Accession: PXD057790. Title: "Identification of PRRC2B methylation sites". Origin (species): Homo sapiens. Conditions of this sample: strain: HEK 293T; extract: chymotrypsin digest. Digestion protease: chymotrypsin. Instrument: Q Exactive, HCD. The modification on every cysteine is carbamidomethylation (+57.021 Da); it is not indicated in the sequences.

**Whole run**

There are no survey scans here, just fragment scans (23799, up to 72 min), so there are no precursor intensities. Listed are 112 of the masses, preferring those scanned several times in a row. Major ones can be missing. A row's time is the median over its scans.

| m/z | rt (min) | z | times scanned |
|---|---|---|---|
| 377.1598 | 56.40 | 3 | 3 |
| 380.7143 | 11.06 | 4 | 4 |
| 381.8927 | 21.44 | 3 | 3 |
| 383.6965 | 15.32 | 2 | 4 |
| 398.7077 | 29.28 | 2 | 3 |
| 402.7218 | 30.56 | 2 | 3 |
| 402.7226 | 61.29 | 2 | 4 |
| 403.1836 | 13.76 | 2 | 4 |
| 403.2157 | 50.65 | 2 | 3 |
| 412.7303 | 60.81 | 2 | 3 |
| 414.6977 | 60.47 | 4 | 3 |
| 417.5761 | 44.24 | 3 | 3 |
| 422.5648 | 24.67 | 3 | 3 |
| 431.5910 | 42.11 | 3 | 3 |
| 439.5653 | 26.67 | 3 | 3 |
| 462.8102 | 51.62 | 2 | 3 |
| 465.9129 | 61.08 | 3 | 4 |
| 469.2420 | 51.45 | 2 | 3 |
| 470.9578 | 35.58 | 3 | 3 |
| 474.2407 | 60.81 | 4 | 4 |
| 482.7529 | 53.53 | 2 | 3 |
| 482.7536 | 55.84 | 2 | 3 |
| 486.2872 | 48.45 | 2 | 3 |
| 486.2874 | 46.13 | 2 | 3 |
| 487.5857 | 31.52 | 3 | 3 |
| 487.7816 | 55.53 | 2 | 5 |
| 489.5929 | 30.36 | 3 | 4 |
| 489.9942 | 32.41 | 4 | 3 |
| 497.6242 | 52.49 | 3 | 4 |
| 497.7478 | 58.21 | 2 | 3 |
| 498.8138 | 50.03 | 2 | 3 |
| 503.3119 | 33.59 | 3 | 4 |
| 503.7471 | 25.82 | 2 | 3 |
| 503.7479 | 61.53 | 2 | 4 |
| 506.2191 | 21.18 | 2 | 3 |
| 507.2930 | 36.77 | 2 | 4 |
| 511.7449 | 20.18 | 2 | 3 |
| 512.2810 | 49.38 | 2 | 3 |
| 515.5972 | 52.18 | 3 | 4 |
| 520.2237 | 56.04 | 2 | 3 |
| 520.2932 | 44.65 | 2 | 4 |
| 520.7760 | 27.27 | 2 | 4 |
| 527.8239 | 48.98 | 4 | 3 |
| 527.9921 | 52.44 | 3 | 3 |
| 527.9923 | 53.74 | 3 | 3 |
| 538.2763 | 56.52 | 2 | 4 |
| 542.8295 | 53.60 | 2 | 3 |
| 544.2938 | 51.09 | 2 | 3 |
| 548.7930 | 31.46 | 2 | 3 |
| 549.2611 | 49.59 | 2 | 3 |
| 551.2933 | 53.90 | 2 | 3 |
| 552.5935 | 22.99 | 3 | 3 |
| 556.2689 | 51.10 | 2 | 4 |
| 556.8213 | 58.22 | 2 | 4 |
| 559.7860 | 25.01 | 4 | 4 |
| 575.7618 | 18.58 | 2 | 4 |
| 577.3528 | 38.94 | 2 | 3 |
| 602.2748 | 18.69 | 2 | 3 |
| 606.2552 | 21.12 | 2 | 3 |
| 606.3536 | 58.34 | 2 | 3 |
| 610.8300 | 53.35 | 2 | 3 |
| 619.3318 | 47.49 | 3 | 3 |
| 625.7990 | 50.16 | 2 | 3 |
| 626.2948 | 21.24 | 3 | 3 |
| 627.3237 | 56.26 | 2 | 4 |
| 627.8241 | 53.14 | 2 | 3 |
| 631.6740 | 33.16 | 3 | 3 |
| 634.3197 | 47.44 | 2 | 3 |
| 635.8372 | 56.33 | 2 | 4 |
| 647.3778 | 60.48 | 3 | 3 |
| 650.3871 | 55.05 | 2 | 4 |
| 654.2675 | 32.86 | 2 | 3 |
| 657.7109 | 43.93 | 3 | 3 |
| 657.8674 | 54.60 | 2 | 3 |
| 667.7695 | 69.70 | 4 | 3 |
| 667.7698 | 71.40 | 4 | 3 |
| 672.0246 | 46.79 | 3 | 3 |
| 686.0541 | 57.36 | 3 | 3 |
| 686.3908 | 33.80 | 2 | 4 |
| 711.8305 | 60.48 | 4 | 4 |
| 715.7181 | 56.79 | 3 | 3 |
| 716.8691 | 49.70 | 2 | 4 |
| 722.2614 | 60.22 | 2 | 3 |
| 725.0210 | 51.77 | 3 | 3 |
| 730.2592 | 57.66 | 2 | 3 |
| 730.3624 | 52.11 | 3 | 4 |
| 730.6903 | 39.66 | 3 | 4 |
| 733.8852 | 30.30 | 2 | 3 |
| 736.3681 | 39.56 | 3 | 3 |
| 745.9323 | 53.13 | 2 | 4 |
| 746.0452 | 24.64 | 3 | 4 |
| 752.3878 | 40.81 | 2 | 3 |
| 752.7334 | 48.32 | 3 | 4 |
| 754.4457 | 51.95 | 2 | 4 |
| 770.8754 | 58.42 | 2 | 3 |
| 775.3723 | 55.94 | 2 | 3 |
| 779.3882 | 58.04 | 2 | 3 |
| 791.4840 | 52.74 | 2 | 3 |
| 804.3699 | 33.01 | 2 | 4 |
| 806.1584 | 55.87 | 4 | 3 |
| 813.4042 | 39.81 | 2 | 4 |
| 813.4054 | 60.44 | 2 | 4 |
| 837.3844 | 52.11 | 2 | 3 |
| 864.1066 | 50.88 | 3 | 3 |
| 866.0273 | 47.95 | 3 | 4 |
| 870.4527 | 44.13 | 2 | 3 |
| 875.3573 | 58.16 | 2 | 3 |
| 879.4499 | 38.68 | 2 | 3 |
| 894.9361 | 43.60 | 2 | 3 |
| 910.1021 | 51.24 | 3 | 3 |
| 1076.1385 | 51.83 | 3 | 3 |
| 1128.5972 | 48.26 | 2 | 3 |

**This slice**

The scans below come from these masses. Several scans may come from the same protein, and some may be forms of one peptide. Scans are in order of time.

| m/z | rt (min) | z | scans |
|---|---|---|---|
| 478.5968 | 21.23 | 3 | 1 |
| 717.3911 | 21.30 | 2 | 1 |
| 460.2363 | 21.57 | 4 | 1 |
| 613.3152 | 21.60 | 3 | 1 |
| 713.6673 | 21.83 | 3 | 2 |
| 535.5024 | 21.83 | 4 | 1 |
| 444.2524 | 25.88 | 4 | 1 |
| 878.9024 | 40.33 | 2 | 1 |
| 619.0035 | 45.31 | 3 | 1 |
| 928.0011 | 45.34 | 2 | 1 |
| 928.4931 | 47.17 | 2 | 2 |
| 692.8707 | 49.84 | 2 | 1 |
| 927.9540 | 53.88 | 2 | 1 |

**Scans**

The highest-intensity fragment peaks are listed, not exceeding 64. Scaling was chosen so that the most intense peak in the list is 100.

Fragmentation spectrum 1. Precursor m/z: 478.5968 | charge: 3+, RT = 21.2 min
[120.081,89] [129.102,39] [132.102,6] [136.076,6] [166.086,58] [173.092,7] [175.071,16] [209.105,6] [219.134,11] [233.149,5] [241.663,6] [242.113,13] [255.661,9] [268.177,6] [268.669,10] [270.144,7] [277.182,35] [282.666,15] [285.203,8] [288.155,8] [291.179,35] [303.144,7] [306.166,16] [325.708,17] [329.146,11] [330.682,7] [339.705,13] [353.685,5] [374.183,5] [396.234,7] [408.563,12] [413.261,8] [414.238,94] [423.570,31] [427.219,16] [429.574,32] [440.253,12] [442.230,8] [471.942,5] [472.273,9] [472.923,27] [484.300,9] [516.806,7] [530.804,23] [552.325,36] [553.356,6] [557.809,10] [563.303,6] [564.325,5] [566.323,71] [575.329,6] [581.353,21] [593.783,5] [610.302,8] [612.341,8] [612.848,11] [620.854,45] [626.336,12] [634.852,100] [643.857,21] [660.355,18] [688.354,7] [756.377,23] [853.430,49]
What it could be: {"KRQPAPPREAHF": "near certain"}
Peak annotations:
[120.081,89] [imm. F] [129.102,39] [?] [132.102,6] [?] [136.076,6] [?] [166.086,58] [y1] [173.092,7] [?] [175.071,16] [?] [209.105,6] [internal AH] [219.134,11] [?] [233.149,5] [?] [241.663,6] [?] [242.113,13] [?] [255.661,9] [b4++] [268.177,6] [b2-NH3] [268.669,10] [?] [270.144,7] [?] [277.182,35] [?] [282.666,15] [b5-NH3++] [285.203,8] [b2] [288.155,8] [?] [291.179,35] [b5++] [303.144,7] [y2] [306.166,16] [?] [325.708,17] [?] [329.146,11] [?] [330.682,7] [?] [339.705,13] [b6++] [353.685,5] [?] [374.183,5] [y3] [396.234,7] [b3-NH3] [408.563,12] [?] [413.261,8] [b3] [414.238,94] [?] [423.570,31] [?] [427.219,16] [y7++] [429.574,32] [?] [440.253,12] [?] [442.230,8] [?] [471.942,5] [?] [472.273,9] [?] [472.923,27] [precursor-NH3+++] [484.300,9] [?] [516.806,7] [?] [530.804,23] [b9++] [552.325,36] [?] [553.356,6] [a5] [557.809,10] [b10-NH3++] [563.303,6] [?] [564.325,5] [b5-NH3] [566.323,71] [b10++] [575.329,6] [?] [581.353,21] [b5] [593.783,5] [?] [610.302,8] [?] [612.341,8] [?] [612.848,11] [?] [620.854,45] [?] [626.336,12] [b11-NH3++] [634.852,100] [b11++] [643.857,21] [?] [660.355,18] [?] [688.354,7] [internal PPREAH] [756.377,23] [y6] [853.430,49] [y7]

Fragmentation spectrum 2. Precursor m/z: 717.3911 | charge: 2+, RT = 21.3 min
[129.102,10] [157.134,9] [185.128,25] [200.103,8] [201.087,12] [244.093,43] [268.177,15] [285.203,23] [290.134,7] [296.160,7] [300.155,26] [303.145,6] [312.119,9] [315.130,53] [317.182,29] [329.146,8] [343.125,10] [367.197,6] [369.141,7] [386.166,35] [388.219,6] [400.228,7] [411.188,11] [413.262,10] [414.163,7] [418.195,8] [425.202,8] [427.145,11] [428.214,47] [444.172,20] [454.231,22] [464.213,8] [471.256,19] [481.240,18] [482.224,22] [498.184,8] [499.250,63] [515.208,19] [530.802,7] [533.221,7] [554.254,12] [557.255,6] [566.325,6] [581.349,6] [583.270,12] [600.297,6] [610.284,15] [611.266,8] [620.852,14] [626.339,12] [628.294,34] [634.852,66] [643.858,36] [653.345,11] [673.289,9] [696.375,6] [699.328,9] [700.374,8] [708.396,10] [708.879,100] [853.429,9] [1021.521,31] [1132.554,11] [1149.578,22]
The same neutral mass as scan 1, in a different charge state and at about the same time. Shared peaks include scan 1's b2, b3, b5, b9++, b10++, b11++, y2 and y7.
What it could be: {"KRQPAPPREAHF": "near certain"}
Peak annotations:
[129.102,10] [?] [157.134,9] [?] [185.128,25] [?] [200.103,8] [?] [201.087,12] [?] [244.093,43] [?] [268.177,15] [b2-NH3] [285.203,23] [b2] [290.134,7] [?] [296.160,7] [?] [300.155,26] [?] [303.145,6] [y2] [312.119,9] [?] [315.130,53] [?] [317.182,29] [?] [329.146,8] [?] [343.125,10] [?] [367.197,6] [?] [369.141,7] [?] [386.166,35] [?] [388.219,6] [?] [400.228,7] [?] [411.188,11] [?] [413.262,10] [b3] [414.163,7] [?] [418.195,8] [?] [425.202,8] [?] [427.145,11] [?] [428.214,47] [?] [444.172,20] [?] [454.231,22] [?] [464.213,8] [?] [471.256,19] [?] [481.240,18] [?] [482.224,22] [?] [498.184,8] [?] [499.250,63] [?] [515.208,19] [?] [530.802,7] [b9++] [533.221,7] [?] [554.254,12] [?] [557.255,6] [?] [566.325,6] [b10++] [581.349,6] [b5] [583.270,12] [?] [600.297,6] [?] [610.284,15] [?] [611.266,8] [?] [620.852,14] [?] [626.339,12] [b11-NH3++] [628.294,34] [?] [634.852,66] [b11++] [643.858,36] [?] [653.345,11] [y11++] [673.289,9] [?] [696.375,6] [?] [699.328,9] [?] [700.374,8] [?] [708.396,10] [?] [708.879,100] [precursor-NH3++] [853.429,9] [y7] [1021.521,31] [y9] [1132.554,11] [y10-NH3] [1149.578,22] [y10]

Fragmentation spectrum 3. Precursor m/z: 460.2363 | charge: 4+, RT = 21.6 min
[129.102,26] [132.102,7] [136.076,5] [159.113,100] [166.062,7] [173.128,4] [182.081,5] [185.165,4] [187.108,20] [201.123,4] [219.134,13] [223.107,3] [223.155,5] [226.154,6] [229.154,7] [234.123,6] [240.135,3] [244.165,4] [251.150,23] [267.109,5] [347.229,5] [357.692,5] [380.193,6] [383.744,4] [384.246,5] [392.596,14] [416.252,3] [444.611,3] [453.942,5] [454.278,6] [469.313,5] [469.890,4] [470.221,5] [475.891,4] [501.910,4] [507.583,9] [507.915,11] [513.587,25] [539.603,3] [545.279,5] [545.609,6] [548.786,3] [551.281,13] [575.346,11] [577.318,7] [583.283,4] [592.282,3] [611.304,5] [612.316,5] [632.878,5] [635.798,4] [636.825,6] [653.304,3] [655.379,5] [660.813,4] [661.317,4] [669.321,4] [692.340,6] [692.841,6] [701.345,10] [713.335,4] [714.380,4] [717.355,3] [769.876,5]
What it could be: {"SVLHEGLHNHHTEKSL": "near certain"}
Peak annotations:
[129.102,26] [?] [132.102,7] [y1] [136.076,5] [?] [159.113,100] [a2] [166.062,7] [?] [173.128,4] [?] [182.081,5] [?] [185.165,4] [?] [187.108,20] [b2] [201.123,4] [y2-H2O] [219.134,13] [y2] [223.107,3] [?] [223.155,5] [internal LH-CO] [226.154,6] [?] [229.154,7] [?] [234.123,6] [?] [240.135,3] [?] [244.165,4] [?] [251.150,23] [internal LH] [267.109,5] [internal HE] [347.229,5] [y3] [357.692,5] [y6++] [380.193,6] [internal LHE] [383.744,4] [?] [384.246,5] [?] [392.596,14] [?] [416.252,3] [?] [444.611,3] [?] [453.942,5] [?] [454.278,6] [?] [469.313,5] [?] [469.890,4] [?] [470.221,5] [?] [475.891,4] [?] [501.910,4] [?] [507.583,9] [?] [507.915,11] [?] [513.587,25] [y13+++] [539.603,3] [?] [545.279,5] [?] [545.609,6] [?] [548.786,3] [?] [551.281,13] [y14+++] [575.346,11] [?] [577.318,7] [y5] [583.283,4] [?] [592.282,3] [?] [611.304,5] [?] [612.316,5] [?] [632.878,5] [?] [635.798,4] [?] [636.825,6] [y11++] [653.304,3] [?] [655.379,5] [?] [660.813,4] [?] [661.317,4] [?] [669.321,4] [?] [692.340,6] [y12-H2O++] [692.841,6] [y12-H2O++ iso1] [701.345,10] [y12++] [713.335,4] [?] [714.380,4] [y6] [717.355,3] [?] [769.876,5] [y13++]

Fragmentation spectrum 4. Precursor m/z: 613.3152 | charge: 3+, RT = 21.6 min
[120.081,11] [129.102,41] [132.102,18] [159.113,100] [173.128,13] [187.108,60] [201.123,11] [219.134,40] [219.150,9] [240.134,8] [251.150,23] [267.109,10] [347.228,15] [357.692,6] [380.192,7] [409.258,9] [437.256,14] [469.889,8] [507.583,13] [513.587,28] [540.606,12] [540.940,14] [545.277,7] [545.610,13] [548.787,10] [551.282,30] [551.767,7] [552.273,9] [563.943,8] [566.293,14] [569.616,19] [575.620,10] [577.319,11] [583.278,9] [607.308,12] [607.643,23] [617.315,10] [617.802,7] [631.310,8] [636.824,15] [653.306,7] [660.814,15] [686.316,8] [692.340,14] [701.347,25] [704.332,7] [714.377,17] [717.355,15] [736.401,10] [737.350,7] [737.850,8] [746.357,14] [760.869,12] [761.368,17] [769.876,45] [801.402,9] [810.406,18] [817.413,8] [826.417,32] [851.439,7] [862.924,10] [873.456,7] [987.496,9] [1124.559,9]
The same neutral mass as scan 3, in a different charge state and at about the same time. Shared peaks include scan 3's y5, y6, y6++, y11++, y12++, y13++, y13+++ and y14+++.
What it could be: {"SVLHEGLHNHHTEKSL": "near certain"}
Peak annotations:
[120.081,11] [?] [129.102,41] [?] [132.102,18] [y1] [159.113,100] [a2] [173.128,13] [?] [187.108,60] [b2] [201.123,11] [y2-H2O] [219.134,40] [y2] [219.150,9] [?] [240.134,8] [?] [251.150,23] [internal LH] [267.109,10] [internal HE] [347.228,15] [y3] [357.692,6] [y6++] [380.192,7] [internal LHE] [409.258,9] [?] [437.256,14] [?] [469.889,8] [?] [507.583,13] [?] [513.587,28] [y13+++] [540.606,12] [?] [540.940,14] [?] [545.277,7] [?] [545.610,13] [?] [548.787,10] [?] [551.282,30] [y14+++] [551.767,7] [y9++] [552.273,9] [y9++ iso1] [563.943,8] [?] [566.293,14] [b5] [569.616,19] [?] [575.620,10] [?] [577.319,11] [y5] [583.278,9] [?] [607.308,12] [precursor-H2O+++] [607.643,23] [precursor-NH3+++] [617.315,10] [?] [617.802,7] [?] [631.310,8] [b11++] [636.824,15] [y11++] [653.306,7] [?] [660.814,15] [?] [686.316,8] [?] [692.340,14] [y12-H2O++] [701.347,25] [y12++] [704.332,7] [?] [714.377,17] [y6] [717.355,15] [?] [736.401,10] [b7] [737.350,7] [b13-H2O++] [737.850,8] [b13-NH3++] [746.357,14] [b13++] [760.869,12] [y13-H2O++] [761.368,17] [y13-NH3++] [769.876,45] [y13++] [801.402,9] [b14-H2O++] [810.406,18] [b14++] [817.413,8] [y14-H2O++] [826.417,32] [y14++] [851.439,7] [y7] [862.924,10] [?] [873.456,7] [b8] [987.496,9] [b9] [1124.559,9] [b10]

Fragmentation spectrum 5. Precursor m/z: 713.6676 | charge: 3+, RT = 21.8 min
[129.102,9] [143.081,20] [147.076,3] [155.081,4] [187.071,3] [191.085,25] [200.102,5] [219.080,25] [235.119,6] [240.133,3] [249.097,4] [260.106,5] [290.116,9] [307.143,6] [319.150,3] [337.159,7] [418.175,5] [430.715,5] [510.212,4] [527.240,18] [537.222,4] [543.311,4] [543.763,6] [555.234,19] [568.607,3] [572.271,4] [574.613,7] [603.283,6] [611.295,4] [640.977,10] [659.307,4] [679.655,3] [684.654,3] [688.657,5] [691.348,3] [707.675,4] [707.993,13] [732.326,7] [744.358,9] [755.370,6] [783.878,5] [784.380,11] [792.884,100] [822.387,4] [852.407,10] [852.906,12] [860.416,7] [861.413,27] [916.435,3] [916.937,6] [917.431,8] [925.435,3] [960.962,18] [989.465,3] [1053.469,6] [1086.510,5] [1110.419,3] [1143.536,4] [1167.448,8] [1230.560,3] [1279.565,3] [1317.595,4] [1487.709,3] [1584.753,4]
What it could be: {"SMAQHPGLSSGPEKERQNEG": "near certain"}
Peak annotations:
[129.102,9] [?] [143.081,20] [?] [147.076,3] [?] [155.081,4] [internal PG] [187.071,3] [y2-H2O] [191.085,25] [a2] [200.102,5] [internal AQ] [219.080,25] [b2] [235.119,6] [internal HP] [240.133,3] [?] [249.097,4] [?] [260.106,5] [?] [290.116,9] [b3] [307.143,6] [?] [319.150,3] [?] [337.159,7] [internal AQH] [418.175,5] [b4] [430.715,5] [y7++] [510.212,4] [?] [527.240,18] [b11++] [537.222,4] [b5-H2O] [543.311,4] [?] [543.763,6] [y9++] [555.234,19] [b5] [568.607,3] [?] [572.271,4] [y10++] [574.613,7] [?] [603.283,6] [y5] [611.295,4] [?] [640.977,10] [y18+++] [659.307,4] [y12++] [679.655,3] [?] [684.654,3] [y19+++] [688.657,5] [?] [691.348,3] [?] [707.675,4] [precursor-H2O+++] [707.993,13] [precursor-NH3+++] [732.326,7] [y6] [744.358,9] [y14++] [755.370,6] [?] [783.878,5] [y15-H2O++] [784.380,11] [y15-NH3++] [792.884,100] [y15++] [822.387,4] [b8] [852.407,10] [y16-H2O++] [852.906,12] [y16-NH3++] [860.416,7] [y7] [861.413,27] [y16++] [916.435,3] [y17-H2O++] [916.937,6] [y17-NH3++] [917.431,8] [y17-NH3++ iso1] [925.435,3] [y17++] [960.962,18] [y18++] [989.465,3] [y8] [1053.469,6] [b11] [1086.510,5] [y9] [1110.419,3] [?] [1143.536,4] [y10] [1167.448,8] [?] [1230.560,3] [y11] [1279.565,3] [b13] [1317.595,4] [y12] [1487.709,3] [y14] [1584.753,4] [y15]

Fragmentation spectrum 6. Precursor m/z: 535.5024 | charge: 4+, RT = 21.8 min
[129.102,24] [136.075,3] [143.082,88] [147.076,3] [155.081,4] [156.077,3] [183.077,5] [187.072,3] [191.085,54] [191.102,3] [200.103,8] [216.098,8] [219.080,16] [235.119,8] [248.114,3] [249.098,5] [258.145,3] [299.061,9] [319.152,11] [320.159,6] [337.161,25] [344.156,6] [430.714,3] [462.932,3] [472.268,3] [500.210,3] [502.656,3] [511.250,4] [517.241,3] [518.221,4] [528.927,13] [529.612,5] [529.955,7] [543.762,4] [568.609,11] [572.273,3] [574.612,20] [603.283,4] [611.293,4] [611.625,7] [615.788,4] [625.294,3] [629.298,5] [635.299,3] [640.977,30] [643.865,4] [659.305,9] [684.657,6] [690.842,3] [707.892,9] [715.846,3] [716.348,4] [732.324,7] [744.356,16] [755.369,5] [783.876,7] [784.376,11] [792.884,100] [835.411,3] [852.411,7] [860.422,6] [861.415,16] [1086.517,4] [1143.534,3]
The same neutral mass as scan 5, at another charge and at about the same time. Shared peaks include that scan's y10, y10++, y12++, y14++, y15++, y16++, y18+++ and y19+++.
What it could be: {"SMAQHPGLSSGPEKERQNEG": "near certain"}
Peak annotations:
[129.102,24] [?] [136.075,3] [?] [143.082,88] [?] [147.076,3] [?] [155.081,4] [internal PG] [156.077,3] [?] [183.077,5] [?] [187.072,3] [y2-H2O] [191.085,54] [a2] [191.102,3] [?] [200.103,8] [internal AQ] [216.098,8] [?] [219.080,16] [b2] [235.119,8] [internal HP] [248.114,3] [?] [249.098,5] [?] [258.145,3] [internal EK] [299.061,9] [?] [319.152,11] [?] [320.159,6] [?] [337.161,25] [internal AQH] [344.156,6] [?] [430.714,3] [y7++] [462.932,3] [?] [472.268,3] [?] [500.210,3] [?] [502.656,3] [?] [511.250,4] [?] [517.241,3] [?] [518.221,4] [?] [528.927,13] [y15+++] [529.612,5] [?] [529.955,7] [?] [543.762,4] [y9++] [568.609,11] [?] [572.273,3] [y10++] [574.612,20] [y16+++] [603.283,4] [y5] [611.293,4] [?] [611.625,7] [?] [615.788,4] [y11++] [625.294,3] [?] [629.298,5] [?] [635.299,3] [?] [640.977,30] [y18+++] [643.865,4] [?] [659.305,9] [y12++] [684.657,6] [y19+++] [690.842,3] [?] [707.892,9] [?] [715.846,3] [y13++] [716.348,4] [y13++ iso1] [732.324,7] [y6] [744.356,16] [y14++] [755.369,5] [?] [783.876,7] [y15-H2O++] [784.376,11] [y15-NH3++] [792.884,100] [y15++] [835.411,3] [?] [852.411,7] [y16-H2O++] [860.422,6] [y7] [861.415,16] [y16++] [1086.517,4] [y9] [1143.534,3] [y10]

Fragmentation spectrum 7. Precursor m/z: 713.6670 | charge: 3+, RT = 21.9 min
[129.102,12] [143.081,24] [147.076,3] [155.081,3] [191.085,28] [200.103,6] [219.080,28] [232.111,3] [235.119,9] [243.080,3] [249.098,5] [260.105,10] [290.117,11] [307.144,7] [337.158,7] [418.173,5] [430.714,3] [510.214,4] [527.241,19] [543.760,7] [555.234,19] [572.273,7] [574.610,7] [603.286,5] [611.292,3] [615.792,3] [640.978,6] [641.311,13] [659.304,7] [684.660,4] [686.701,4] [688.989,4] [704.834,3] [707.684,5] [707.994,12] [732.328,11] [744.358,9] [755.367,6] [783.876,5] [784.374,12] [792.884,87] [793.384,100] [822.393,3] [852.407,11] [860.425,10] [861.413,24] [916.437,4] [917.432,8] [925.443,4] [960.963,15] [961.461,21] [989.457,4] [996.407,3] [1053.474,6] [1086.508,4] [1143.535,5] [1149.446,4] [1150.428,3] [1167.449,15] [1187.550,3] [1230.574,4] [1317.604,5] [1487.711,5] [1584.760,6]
The same neutral mass as scan 6, in a different charge state and at about the same time. Recurring here: that scan's y10++, y11++, y12++, y14++, y15++, y16++, y18+++ and y19+++.
What it could be: {"SMAQHPGLSSGPEKERQNEG": "near certain"}
Peak annotations:
[129.102,12] [?] [143.081,24] [?] [147.076,3] [?] [155.081,3] [internal PG] [191.085,28] [a2] [200.103,6] [internal AQ] [219.080,28] [b2] [232.111,3] [?] [235.119,9] [internal HP] [243.080,3] [?] [249.098,5] [?] [260.105,10] [?] [290.117,11] [b3] [307.144,7] [?] [337.158,7] [?] [418.173,5] [b4] [430.714,3] [y7++] [510.214,4] [?] [527.241,19] [b11++] [543.760,7] [y9++] [555.234,19] [b5] [572.273,7] [y10++] [574.610,7] [?] [603.286,5] [y5] [611.292,3] [?] [615.792,3] [y11++] [640.978,6] [y18+++] [641.311,13] [y18+++ iso1] [659.304,7] [y12++] [684.660,4] [y19+++] [686.701,4] [?] [688.989,4] [?] [704.834,3] [?] [707.684,5] [?] [707.994,12] [precursor-NH3+++] [732.328,11] [y6] [744.358,9] [y14++] [755.367,6] [?] [783.876,5] [y15-H2O++] [784.374,12] [y15-NH3++] [792.884,87] [y15++] [793.384,100] [y15++ iso1] [822.393,3] [b8] [852.407,11] [y16-H2O++] [860.425,10] [y7] [861.413,24] [y16++] [916.437,4] [y17-H2O++] [917.432,8] [?] [925.443,4] [y17++] [960.963,15] [y18++] [961.461,21] [y18++ iso1] [989.457,4] [y8] [996.407,3] [?] [1053.474,6] [b11] [1086.508,4] [y9] [1143.535,5] [y10] [1149.446,4] [?] [1150.428,3] [?] [1167.449,15] [?] [1187.550,3] [?] [1230.574,4] [y11] [1317.604,5] [y12] [1487.711,5] [y14] [1584.760,6] [y15]

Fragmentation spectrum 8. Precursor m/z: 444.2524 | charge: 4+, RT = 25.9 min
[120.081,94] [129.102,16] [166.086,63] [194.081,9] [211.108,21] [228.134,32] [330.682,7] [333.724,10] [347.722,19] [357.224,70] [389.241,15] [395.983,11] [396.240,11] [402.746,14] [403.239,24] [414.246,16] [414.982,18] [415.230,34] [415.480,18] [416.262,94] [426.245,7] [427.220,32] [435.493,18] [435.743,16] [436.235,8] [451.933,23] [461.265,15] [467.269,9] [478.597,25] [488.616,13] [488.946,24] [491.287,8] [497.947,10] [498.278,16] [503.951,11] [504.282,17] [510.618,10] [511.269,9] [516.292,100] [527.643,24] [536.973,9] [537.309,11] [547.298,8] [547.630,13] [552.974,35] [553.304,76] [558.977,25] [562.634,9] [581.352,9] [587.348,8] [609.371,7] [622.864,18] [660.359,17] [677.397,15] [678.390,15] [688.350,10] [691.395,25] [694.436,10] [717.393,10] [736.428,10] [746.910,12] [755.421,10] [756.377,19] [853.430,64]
Relative to scan 1, this peptide measures about 340.21 Da heavier. The peaks in common include that scan's y1, y6, y7 and y7++. Shifted by that mass, divided by the ion's charge: scan 1's b10++ to 736.428 (b13++ here).
What it could be: {"VQLKRQPAPPREAHF": "near certain"}
Peak annotations:
[120.081,94] [imm. F] [129.102,16] [?] [166.086,63] [y1] [194.081,9] [?] [211.108,21] [b2-NH3] [228.134,32] [b2] [330.682,7] [?] [333.724,10] [?] [347.722,19] [?] [357.224,70] [?] [389.241,15] [?] [395.983,11] [?] [396.240,11] [?] [402.746,14] [?] [403.239,24] [?] [414.246,16] [?] [414.982,18] [?] [415.230,34] [?] [415.480,18] [?] [416.262,94] [?] [426.245,7] [?] [427.220,32] [y7++] [435.493,18] [?] [435.743,16] [?] [436.235,8] [?] [451.933,23] [?] [461.265,15] [?] [467.269,9] [?] [478.597,25] [y12+++] [488.616,13] [?] [488.946,24] [?] [491.287,8] [b13+++] [497.947,10] [?] [498.278,16] [?] [503.951,11] [?] [504.282,17] [?] [510.618,10] [?] [511.269,9] [y9++] [516.292,100] [y13+++] [527.643,24] [?] [536.973,9] [b14+++] [537.309,11] [b14+++ iso1] [547.298,8] [?] [547.630,13] [?] [552.974,35] [?] [553.304,76] [?] [558.977,25] [y14+++] [562.634,9] [?] [581.352,9] [?] [587.348,8] [?] [609.371,7] [?] [622.864,18] [?] [660.359,17] [?] [677.397,15] [?] [678.390,15] [?] [688.350,10] [internal PPREAH] [691.395,25] [?] [694.436,10] [?] [717.393,10] [y12++] [736.428,10] [b13++] [746.910,12] [?] [755.421,10] [?] [756.377,19] [y6] [853.430,64] [y7]

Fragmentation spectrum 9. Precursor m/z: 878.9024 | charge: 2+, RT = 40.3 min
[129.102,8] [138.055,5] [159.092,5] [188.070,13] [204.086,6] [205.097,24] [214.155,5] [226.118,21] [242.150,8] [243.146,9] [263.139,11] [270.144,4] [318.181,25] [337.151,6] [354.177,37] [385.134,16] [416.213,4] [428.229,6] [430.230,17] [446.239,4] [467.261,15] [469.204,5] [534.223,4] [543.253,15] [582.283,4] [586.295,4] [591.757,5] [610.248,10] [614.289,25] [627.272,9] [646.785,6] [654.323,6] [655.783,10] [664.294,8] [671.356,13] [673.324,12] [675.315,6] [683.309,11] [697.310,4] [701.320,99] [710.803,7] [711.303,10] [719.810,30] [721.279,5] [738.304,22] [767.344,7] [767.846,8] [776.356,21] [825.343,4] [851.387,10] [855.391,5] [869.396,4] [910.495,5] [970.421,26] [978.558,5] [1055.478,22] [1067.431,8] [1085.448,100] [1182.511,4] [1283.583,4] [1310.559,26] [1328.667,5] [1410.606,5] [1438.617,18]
What it could be: {"REAGEASPGDDPQQLW selected as M+1": "near certain"}
Peak annotations:
[129.102,8] [?] [138.055,5] [?] [159.092,5] [imm. W] [188.070,13] [?] [204.086,6] [?] [205.097,24] [y1] [214.155,5] [internal QL-CO] [226.118,21] [internal PQ] [242.150,8] [internal QL] [243.146,9] [?] [263.139,11] [?] [270.144,4] [?] [318.181,25] [y2] [337.151,6] [?] [354.177,37] [internal PQQ] [385.134,16] [internal PGDD] [416.213,4] [?] [428.229,6] [y3-H2O] [430.230,17] [?] [446.239,4] [y3] [467.261,15] [internal PQQL] [469.204,5] [internal DPQQ] [534.223,4] [b11-H2O++] [543.253,15] [b5] [582.283,4] [?] [586.295,4] [a6] [591.757,5] [b12++] [610.248,10] [internal PGDDPQ] [614.289,25] [b6] [627.272,9] [?] [646.785,6] [?] [654.323,6] [y5-NH3] [655.783,10] [b13++] [664.294,8] [?] [671.356,13] [y5] [673.324,12] [a7] [675.315,6] [?] [683.309,11] [b7-H2O] [697.310,4] [?] [701.320,99] [b7] [710.803,7] [b14-H2O++] [711.303,10] [b14-NH3++] [719.810,30] [b14++] [721.279,5] [?] [738.304,22] [?] [767.344,7] [b15-H2O++] [767.846,8] [b15-NH3++] [776.356,21] [b15++] [825.343,4] [?] [851.387,10] [?] [855.391,5] [b9] [869.396,4] [precursor-H2O++] [910.495,5] [?] [970.421,26] [b10] [978.558,5] [?] [1055.478,22] [y9] [1067.431,8] [b11-H2O] [1085.448,100] [b11] [1182.511,4] [b12] [1283.583,4] [?] [1310.559,26] [b13] [1328.667,5] [?] [1410.606,5] [?] [1438.617,18] [b14]

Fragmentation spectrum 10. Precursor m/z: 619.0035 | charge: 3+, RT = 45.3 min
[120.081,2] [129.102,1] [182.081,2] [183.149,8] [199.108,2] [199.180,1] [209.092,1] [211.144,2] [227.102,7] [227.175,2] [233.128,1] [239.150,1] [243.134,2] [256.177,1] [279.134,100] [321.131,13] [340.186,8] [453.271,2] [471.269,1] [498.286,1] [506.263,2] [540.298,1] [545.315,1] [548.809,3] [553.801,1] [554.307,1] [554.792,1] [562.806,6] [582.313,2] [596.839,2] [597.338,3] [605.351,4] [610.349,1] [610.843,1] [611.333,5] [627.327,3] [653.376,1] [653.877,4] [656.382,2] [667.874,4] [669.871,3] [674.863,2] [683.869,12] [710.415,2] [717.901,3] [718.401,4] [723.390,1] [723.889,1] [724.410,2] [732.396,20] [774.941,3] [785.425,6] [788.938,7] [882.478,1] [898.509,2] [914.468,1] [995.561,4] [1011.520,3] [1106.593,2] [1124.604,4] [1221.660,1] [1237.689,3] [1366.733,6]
What it could be: {"VRTNGKEPELLEPIPY": "near certain"}
Peak annotations:
[120.081,2] [b2-NH3++] [129.102,1] [?] [182.081,2] [y1] [183.149,8] [internal PI-CO] [199.108,2] [internal EP-CO] [199.180,1] [internal LL-CO] [209.092,1] [internal EP-H2O] [211.144,2] [internal PI] [227.102,7] [internal EP] [227.175,2] [internal LL] [233.128,1] [?] [239.150,1] [b2-NH3] [243.134,2] [internal EL] [256.177,1] [b2] [279.134,100] [y2] [321.131,13] [?] [340.186,8] [internal PEL] [453.271,2] [internal PELL] [471.269,1] [b4] [498.286,1] [?] [506.263,2] [b9++] [540.298,1] [?] [545.315,1] [?] [548.809,3] [?] [553.801,1] [b10-H2O++] [554.307,1] [b10-H2O++ iso1] [554.792,1] [?] [562.806,6] [b10++] [582.313,2] [internal PELLE] [596.839,2] [?] [597.338,3] [?] [605.351,4] [?] [610.349,1] [b11-H2O++] [610.843,1] [?] [611.333,5] [?] [627.327,3] [?] [653.376,1] [?] [653.877,4] [?] [656.382,2] [b6] [667.874,4] [?] [669.871,3] [?] [674.863,2] [b12-H2O++] [683.869,12] [b12++] [710.415,2] [?] [717.901,3] [?] [718.401,4] [?] [723.390,1] [b13-H2O++] [723.889,1] [b13-NH3++] [724.410,2] [?] [732.396,20] [b13++] [774.941,3] [?] [785.425,6] [b7] [788.938,7] [b14++] [882.478,1] [b8] [898.509,2] [?] [914.468,1] [?] [995.561,4] [?] [1011.520,3] [b9] [1106.593,2] [b10-H2O] [1124.604,4] [b10] [1221.660,1] [?] [1237.689,3] [b11] [1366.733,6] [b12]

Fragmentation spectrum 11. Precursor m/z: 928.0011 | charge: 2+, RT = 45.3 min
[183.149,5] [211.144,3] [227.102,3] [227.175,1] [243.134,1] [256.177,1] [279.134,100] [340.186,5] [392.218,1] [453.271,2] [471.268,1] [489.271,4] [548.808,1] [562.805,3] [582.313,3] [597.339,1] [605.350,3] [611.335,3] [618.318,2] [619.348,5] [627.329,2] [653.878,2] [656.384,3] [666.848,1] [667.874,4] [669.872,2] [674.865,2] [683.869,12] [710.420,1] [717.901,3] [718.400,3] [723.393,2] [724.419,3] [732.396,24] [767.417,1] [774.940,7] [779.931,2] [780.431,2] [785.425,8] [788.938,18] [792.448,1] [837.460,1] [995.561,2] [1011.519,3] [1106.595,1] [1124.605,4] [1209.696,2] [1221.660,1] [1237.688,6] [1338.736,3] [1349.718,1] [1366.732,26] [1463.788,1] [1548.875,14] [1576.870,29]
Same neutral mass as scan 10, at another charge and at about the same time. Shared peaks include scan 10's b10, b10++, b11, b12, b12++, b13++, b14++ and y2.
What it could be: {"VRTNGKEPELLEPIPY": "near certain"}
Peak annotations:
[183.149,5] [internal PI-CO] [211.144,3] [internal PI] [227.102,3] [internal EP] [227.175,1] [internal LL] [243.134,1] [internal EL] [256.177,1] [b2] [279.134,100] [y2] [340.186,5] [internal PEL] [392.218,1] [y3] [453.271,2] [internal PELL] [471.268,1] [b4] [489.271,4] [y4] [548.808,1] [?] [562.805,3] [b10++] [582.313,3] [internal PELLE] [597.339,1] [?] [605.350,3] [?] [611.335,3] [?] [618.318,2] [y5] [619.348,5] [b11++] [627.329,2] [?] [653.878,2] [?] [656.384,3] [b6] [666.848,1] [?] [667.874,4] [?] [669.872,2] [?] [674.865,2] [b12-H2O++] [683.869,12] [b12++] [710.420,1] [?] [717.901,3] [?] [718.400,3] [?] [723.393,2] [b13-H2O++] [724.419,3] [?] [732.396,24] [b13++] [767.417,1] [b7-H2O] [774.940,7] [?] [779.931,2] [b14-H2O++] [780.431,2] [b14-NH3++] [785.425,8] [b7] [788.938,18] [b14++] [792.448,1] [?] [837.460,1] [b15++] [995.561,2] [?] [1011.519,3] [b9] [1106.595,1] [b10-H2O] [1124.605,4] [b10] [1209.696,2] [a11] [1221.660,1] [?] [1237.688,6] [b11] [1338.736,3] [a12] [1349.718,1] [?] [1366.732,26] [b12] [1463.788,1] [b13] [1548.875,14] [a14] [1576.870,29] [b14]

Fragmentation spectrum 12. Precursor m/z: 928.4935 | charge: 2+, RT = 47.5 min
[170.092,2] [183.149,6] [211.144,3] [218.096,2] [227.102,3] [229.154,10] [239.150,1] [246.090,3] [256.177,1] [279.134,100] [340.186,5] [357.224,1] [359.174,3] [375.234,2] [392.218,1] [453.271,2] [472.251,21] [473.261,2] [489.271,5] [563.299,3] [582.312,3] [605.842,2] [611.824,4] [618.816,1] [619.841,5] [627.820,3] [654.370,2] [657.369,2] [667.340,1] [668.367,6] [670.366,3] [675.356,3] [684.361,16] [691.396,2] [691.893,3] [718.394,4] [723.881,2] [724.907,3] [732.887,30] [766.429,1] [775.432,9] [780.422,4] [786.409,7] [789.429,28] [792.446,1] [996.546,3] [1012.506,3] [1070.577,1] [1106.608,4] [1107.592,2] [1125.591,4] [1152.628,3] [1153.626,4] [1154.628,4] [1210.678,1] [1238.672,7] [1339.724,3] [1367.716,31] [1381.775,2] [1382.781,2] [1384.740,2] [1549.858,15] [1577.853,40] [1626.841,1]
Relative to scan 10, the neutral mass is about 0.98 Da heavier. Shared peaks include scan 10's b2 and y2. Moved by the same mass: that scan's b4 to 472.251, b6 to 657.369, b7 to 786.409, b9 to 1012.506, b10 to 1125.591.
What it could be: {"VRTN(deam)GKEPELLEPIPY": "near certain"}
Peak annotations:
[170.092,2] [?] [183.149,6] [internal PI-CO] [211.144,3] [internal PI] [218.096,2] [?] [227.102,3] [internal EP] [229.154,10] [?] [239.150,1] [b2-NH3] [246.090,3] [?] [256.177,1] [b2] [279.134,100] [y2] [340.186,5] [internal PEL] [357.224,1] [b3] [359.174,3] [?] [375.234,2] [?] [392.218,1] [y3] [453.271,2] [internal PELL] [472.251,21] [b4] [473.261,2] [?] [489.271,5] [y4] [563.299,3] [b10++] [582.312,3] [internal PELLE] [605.842,2] [?] [611.824,4] [?] [618.816,1] [?] [619.841,5] [b11++] [627.820,3] [?] [654.370,2] [?] [657.369,2] [b6] [667.340,1] [?] [668.367,6] [?] [670.366,3] [?] [675.356,3] [b12-H2O++] [684.361,16] [b12++] [691.396,2] [?] [691.893,3] [?] [718.394,4] [?] [723.881,2] [b13-H2O++] [724.907,3] [?] [732.887,30] [b13++] [766.429,1] [?] [775.432,9] [?] [780.422,4] [b14-H2O++] [786.409,7] [b7] [789.429,28] [b14++] [792.446,1] [?] [996.546,3] [?] [1012.506,3] [b9] [1070.577,1] [y9] [1106.608,4] [?] [1107.592,2] [?] [1125.591,4] [b10] [1152.628,3] [?] [1153.626,4] [?] [1154.628,4] [?] [1210.678,1] [a11] [1238.672,7] [b11] [1339.724,3] [a12] [1367.716,31] [b12] [1381.775,2] [?] [1382.781,2] [?] [1384.740,2] [y12] [1549.858,15] [a14] [1577.853,40] [b14] [1626.841,1] [?]

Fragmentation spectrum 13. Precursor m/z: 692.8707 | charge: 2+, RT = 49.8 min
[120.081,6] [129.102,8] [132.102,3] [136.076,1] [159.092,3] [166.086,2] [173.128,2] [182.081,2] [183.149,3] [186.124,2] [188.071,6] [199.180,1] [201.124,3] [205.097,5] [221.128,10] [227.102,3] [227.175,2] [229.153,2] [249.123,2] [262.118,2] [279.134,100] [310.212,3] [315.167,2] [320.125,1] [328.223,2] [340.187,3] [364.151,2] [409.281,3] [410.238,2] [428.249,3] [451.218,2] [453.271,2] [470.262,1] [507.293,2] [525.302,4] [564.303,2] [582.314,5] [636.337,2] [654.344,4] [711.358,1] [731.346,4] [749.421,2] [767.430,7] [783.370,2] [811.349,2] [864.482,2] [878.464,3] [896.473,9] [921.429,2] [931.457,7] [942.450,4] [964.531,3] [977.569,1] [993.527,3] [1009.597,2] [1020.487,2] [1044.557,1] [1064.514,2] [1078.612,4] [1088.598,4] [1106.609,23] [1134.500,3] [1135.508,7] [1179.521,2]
Compared with scan 11, the neutral mass is about 470.26 Da lighter. The peaks in common include that scan's y2. Shifted by that mass: that scan's b6 to 186.124 (b2 here), b7 to 315.167 (b3 here), b10 to 654.344 (b6 here), b11 to 767.430 (b7 here), b12 to 896.473 (b8 here).
What it could be: {"GKEPELLEPIPY": "very likely"}
Peak annotations:
[120.081,6] [?] [129.102,8] [?] [132.102,3] [?] [136.076,1] [imm. Y] [159.092,3] [?] [166.086,2] [?] [173.128,2] [?] [182.081,2] [y1] [183.149,3] [?] [186.124,2] [b2] [188.071,6] [?] [199.180,1] [internal LL-CO] [201.124,3] [?] [205.097,5] [?] [221.128,10] [?] [227.102,3] [internal EP] [227.175,2] [internal LL] [229.153,2] [?] [249.123,2] [?] [262.118,2] [?] [279.134,100] [y2] [310.212,3] [?] [315.167,2] [b3] [320.125,1] [?] [328.223,2] [?] [340.187,3] [internal PEL] [364.151,2] [?] [409.281,3] [?] [410.238,2] [?] [428.249,3] [?] [451.218,2] [?] [453.271,2] [internal PELL] [470.262,1] [?] [507.293,2] [?] [525.302,4] [?] [564.303,2] [?] [582.314,5] [internal PELLE] [636.337,2] [b6-H2O] [654.344,4] [b6] [711.358,1] [?] [731.346,4] [?] [749.421,2] [b7-H2O] [767.430,7] [b7] [783.370,2] [?] [811.349,2] [?] [864.482,2] [?] [878.464,3] [b8-H2O] [896.473,9] [b8] [921.429,2] [?] [931.457,7] [?] [942.450,4] [?] [964.531,3] [?] [977.569,1] [?] [993.527,3] [b9] [1009.597,2] [?] [1020.487,2] [?] [1044.557,1] [?] [1064.514,2] [?] [1078.612,4] [a10] [1088.598,4] [b10-H2O] [1106.609,23] [b10] [1134.500,3] [?] [1135.508,7] [?] [1179.521,2] [?]

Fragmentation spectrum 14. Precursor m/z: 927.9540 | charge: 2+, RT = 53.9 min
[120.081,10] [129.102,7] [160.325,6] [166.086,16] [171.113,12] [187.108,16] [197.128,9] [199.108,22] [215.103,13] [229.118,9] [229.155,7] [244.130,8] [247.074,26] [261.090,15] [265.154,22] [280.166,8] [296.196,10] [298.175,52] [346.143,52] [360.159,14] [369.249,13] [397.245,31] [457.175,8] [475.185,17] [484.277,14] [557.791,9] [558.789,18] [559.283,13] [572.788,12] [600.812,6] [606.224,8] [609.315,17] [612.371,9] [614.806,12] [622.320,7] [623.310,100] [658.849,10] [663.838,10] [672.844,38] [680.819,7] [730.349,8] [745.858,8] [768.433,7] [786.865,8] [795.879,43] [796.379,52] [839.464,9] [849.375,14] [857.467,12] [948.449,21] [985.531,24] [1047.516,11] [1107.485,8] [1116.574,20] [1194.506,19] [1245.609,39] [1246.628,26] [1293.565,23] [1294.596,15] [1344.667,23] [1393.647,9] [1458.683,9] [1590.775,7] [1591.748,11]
What it could be: {"TPVVSKSSAGAMEVMDVF": "near certain"}
Peak annotations:
[120.081,10] [imm. F] [129.102,7] [?] [160.325,6] [?] [166.086,16] [y1] [171.113,12] [a2] [187.108,16] [internal VS] [197.128,9] [internal PV] [199.108,22] [b2] [215.103,13] [internal DV] [229.118,9] [internal EV] [229.155,7] [?] [244.130,8] [?] [247.074,26] [internal MD] [261.090,15] [internal ME] [265.154,22] [y2] [280.166,8] [b3-H2O] [296.196,10] [internal PVV] [298.175,52] [b3] [346.143,52] [internal VMD] [360.159,14] [internal MEV] [369.249,13] [a4] [397.245,31] [b4] [457.175,8] [?] [475.185,17] [internal EVMD] [484.277,14] [b5] [557.791,9] [?] [558.789,18] [b12++] [559.283,13] [?] [572.788,12] [?] [600.812,6] [?] [606.224,8] [?] [609.315,17] [?] [612.371,9] [b6] [614.806,12] [?] [622.320,7] [?] [623.310,100] [b13++] [658.849,10] [?] [663.838,10] [b14-H2O++] [672.844,38] [b14++] [680.819,7] [?] [730.349,8] [?] [745.858,8] [?] [768.433,7] [b8-H2O] [786.865,8] [b16-H2O++] [795.879,43] [b16++] [796.379,52] [b16++ iso1] [839.464,9] [b9-H2O] [849.375,14] [?] [857.467,12] [b9] [948.449,21] [?] [985.531,24] [b11] [1047.516,11] [?] [1107.485,8] [?] [1116.574,20] [b12] [1194.506,19] [?] [1245.609,39] [b13] [1246.628,26] [?] [1293.565,23] [?] [1294.596,15] [?] [1344.667,23] [?] [1393.647,9] [?] [1458.683,9] [?] [1590.775,7] [?] [1591.748,11] [?]

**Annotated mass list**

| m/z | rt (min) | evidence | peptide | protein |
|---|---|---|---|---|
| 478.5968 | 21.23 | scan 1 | KRQPAPPREAHF | RPL21 |
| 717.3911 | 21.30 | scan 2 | KRQPAPPREAHF | RPL21 |
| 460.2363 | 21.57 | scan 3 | SVLHEGLHNHHTEKSL | - |
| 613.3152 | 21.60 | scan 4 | SVLHEGLHNHHTEKSL | - |
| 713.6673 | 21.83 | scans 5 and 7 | SMAQHPGLSSGPEKERQNEG | MRM1 |
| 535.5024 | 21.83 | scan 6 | SMAQHPGLSSGPEKERQNEG | MRM1 |
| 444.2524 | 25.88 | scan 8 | VQLKRQPAPPREAHF | RPL21 |
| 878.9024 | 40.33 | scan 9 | REAGEASPGDDPQQLW selected as M+1 | MRM1 |
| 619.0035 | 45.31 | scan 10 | VRTNGKEPELLEPIPY | RPL21 |
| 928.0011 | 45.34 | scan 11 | VRTNGKEPELLEPIPY | RPL21 |
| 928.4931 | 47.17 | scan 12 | VRTN(deam)GKEPELLEPIPY | RPL21 |
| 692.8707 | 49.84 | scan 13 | GKEPELLEPIPY | RPL21 |
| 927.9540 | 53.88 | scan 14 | TPVVSKSSAGAMEVMDVF | MRM1 |

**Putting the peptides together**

- Scans 1, 2, 8, 10, 11, 12 and 13: 4 peptides of Large ribosomal subunit protein eL21 (RPL21, P46778). These scans cover residues 126-156 of its 160 residues.
- Scans 5, 6, 7, 9 and 14: 3 peptides of rRNA methyltransferase 1, mitochondrial (MRM1, Q6IN84). These scans cover residues 132-147, 185-202 and 334-353 of its 353 residues.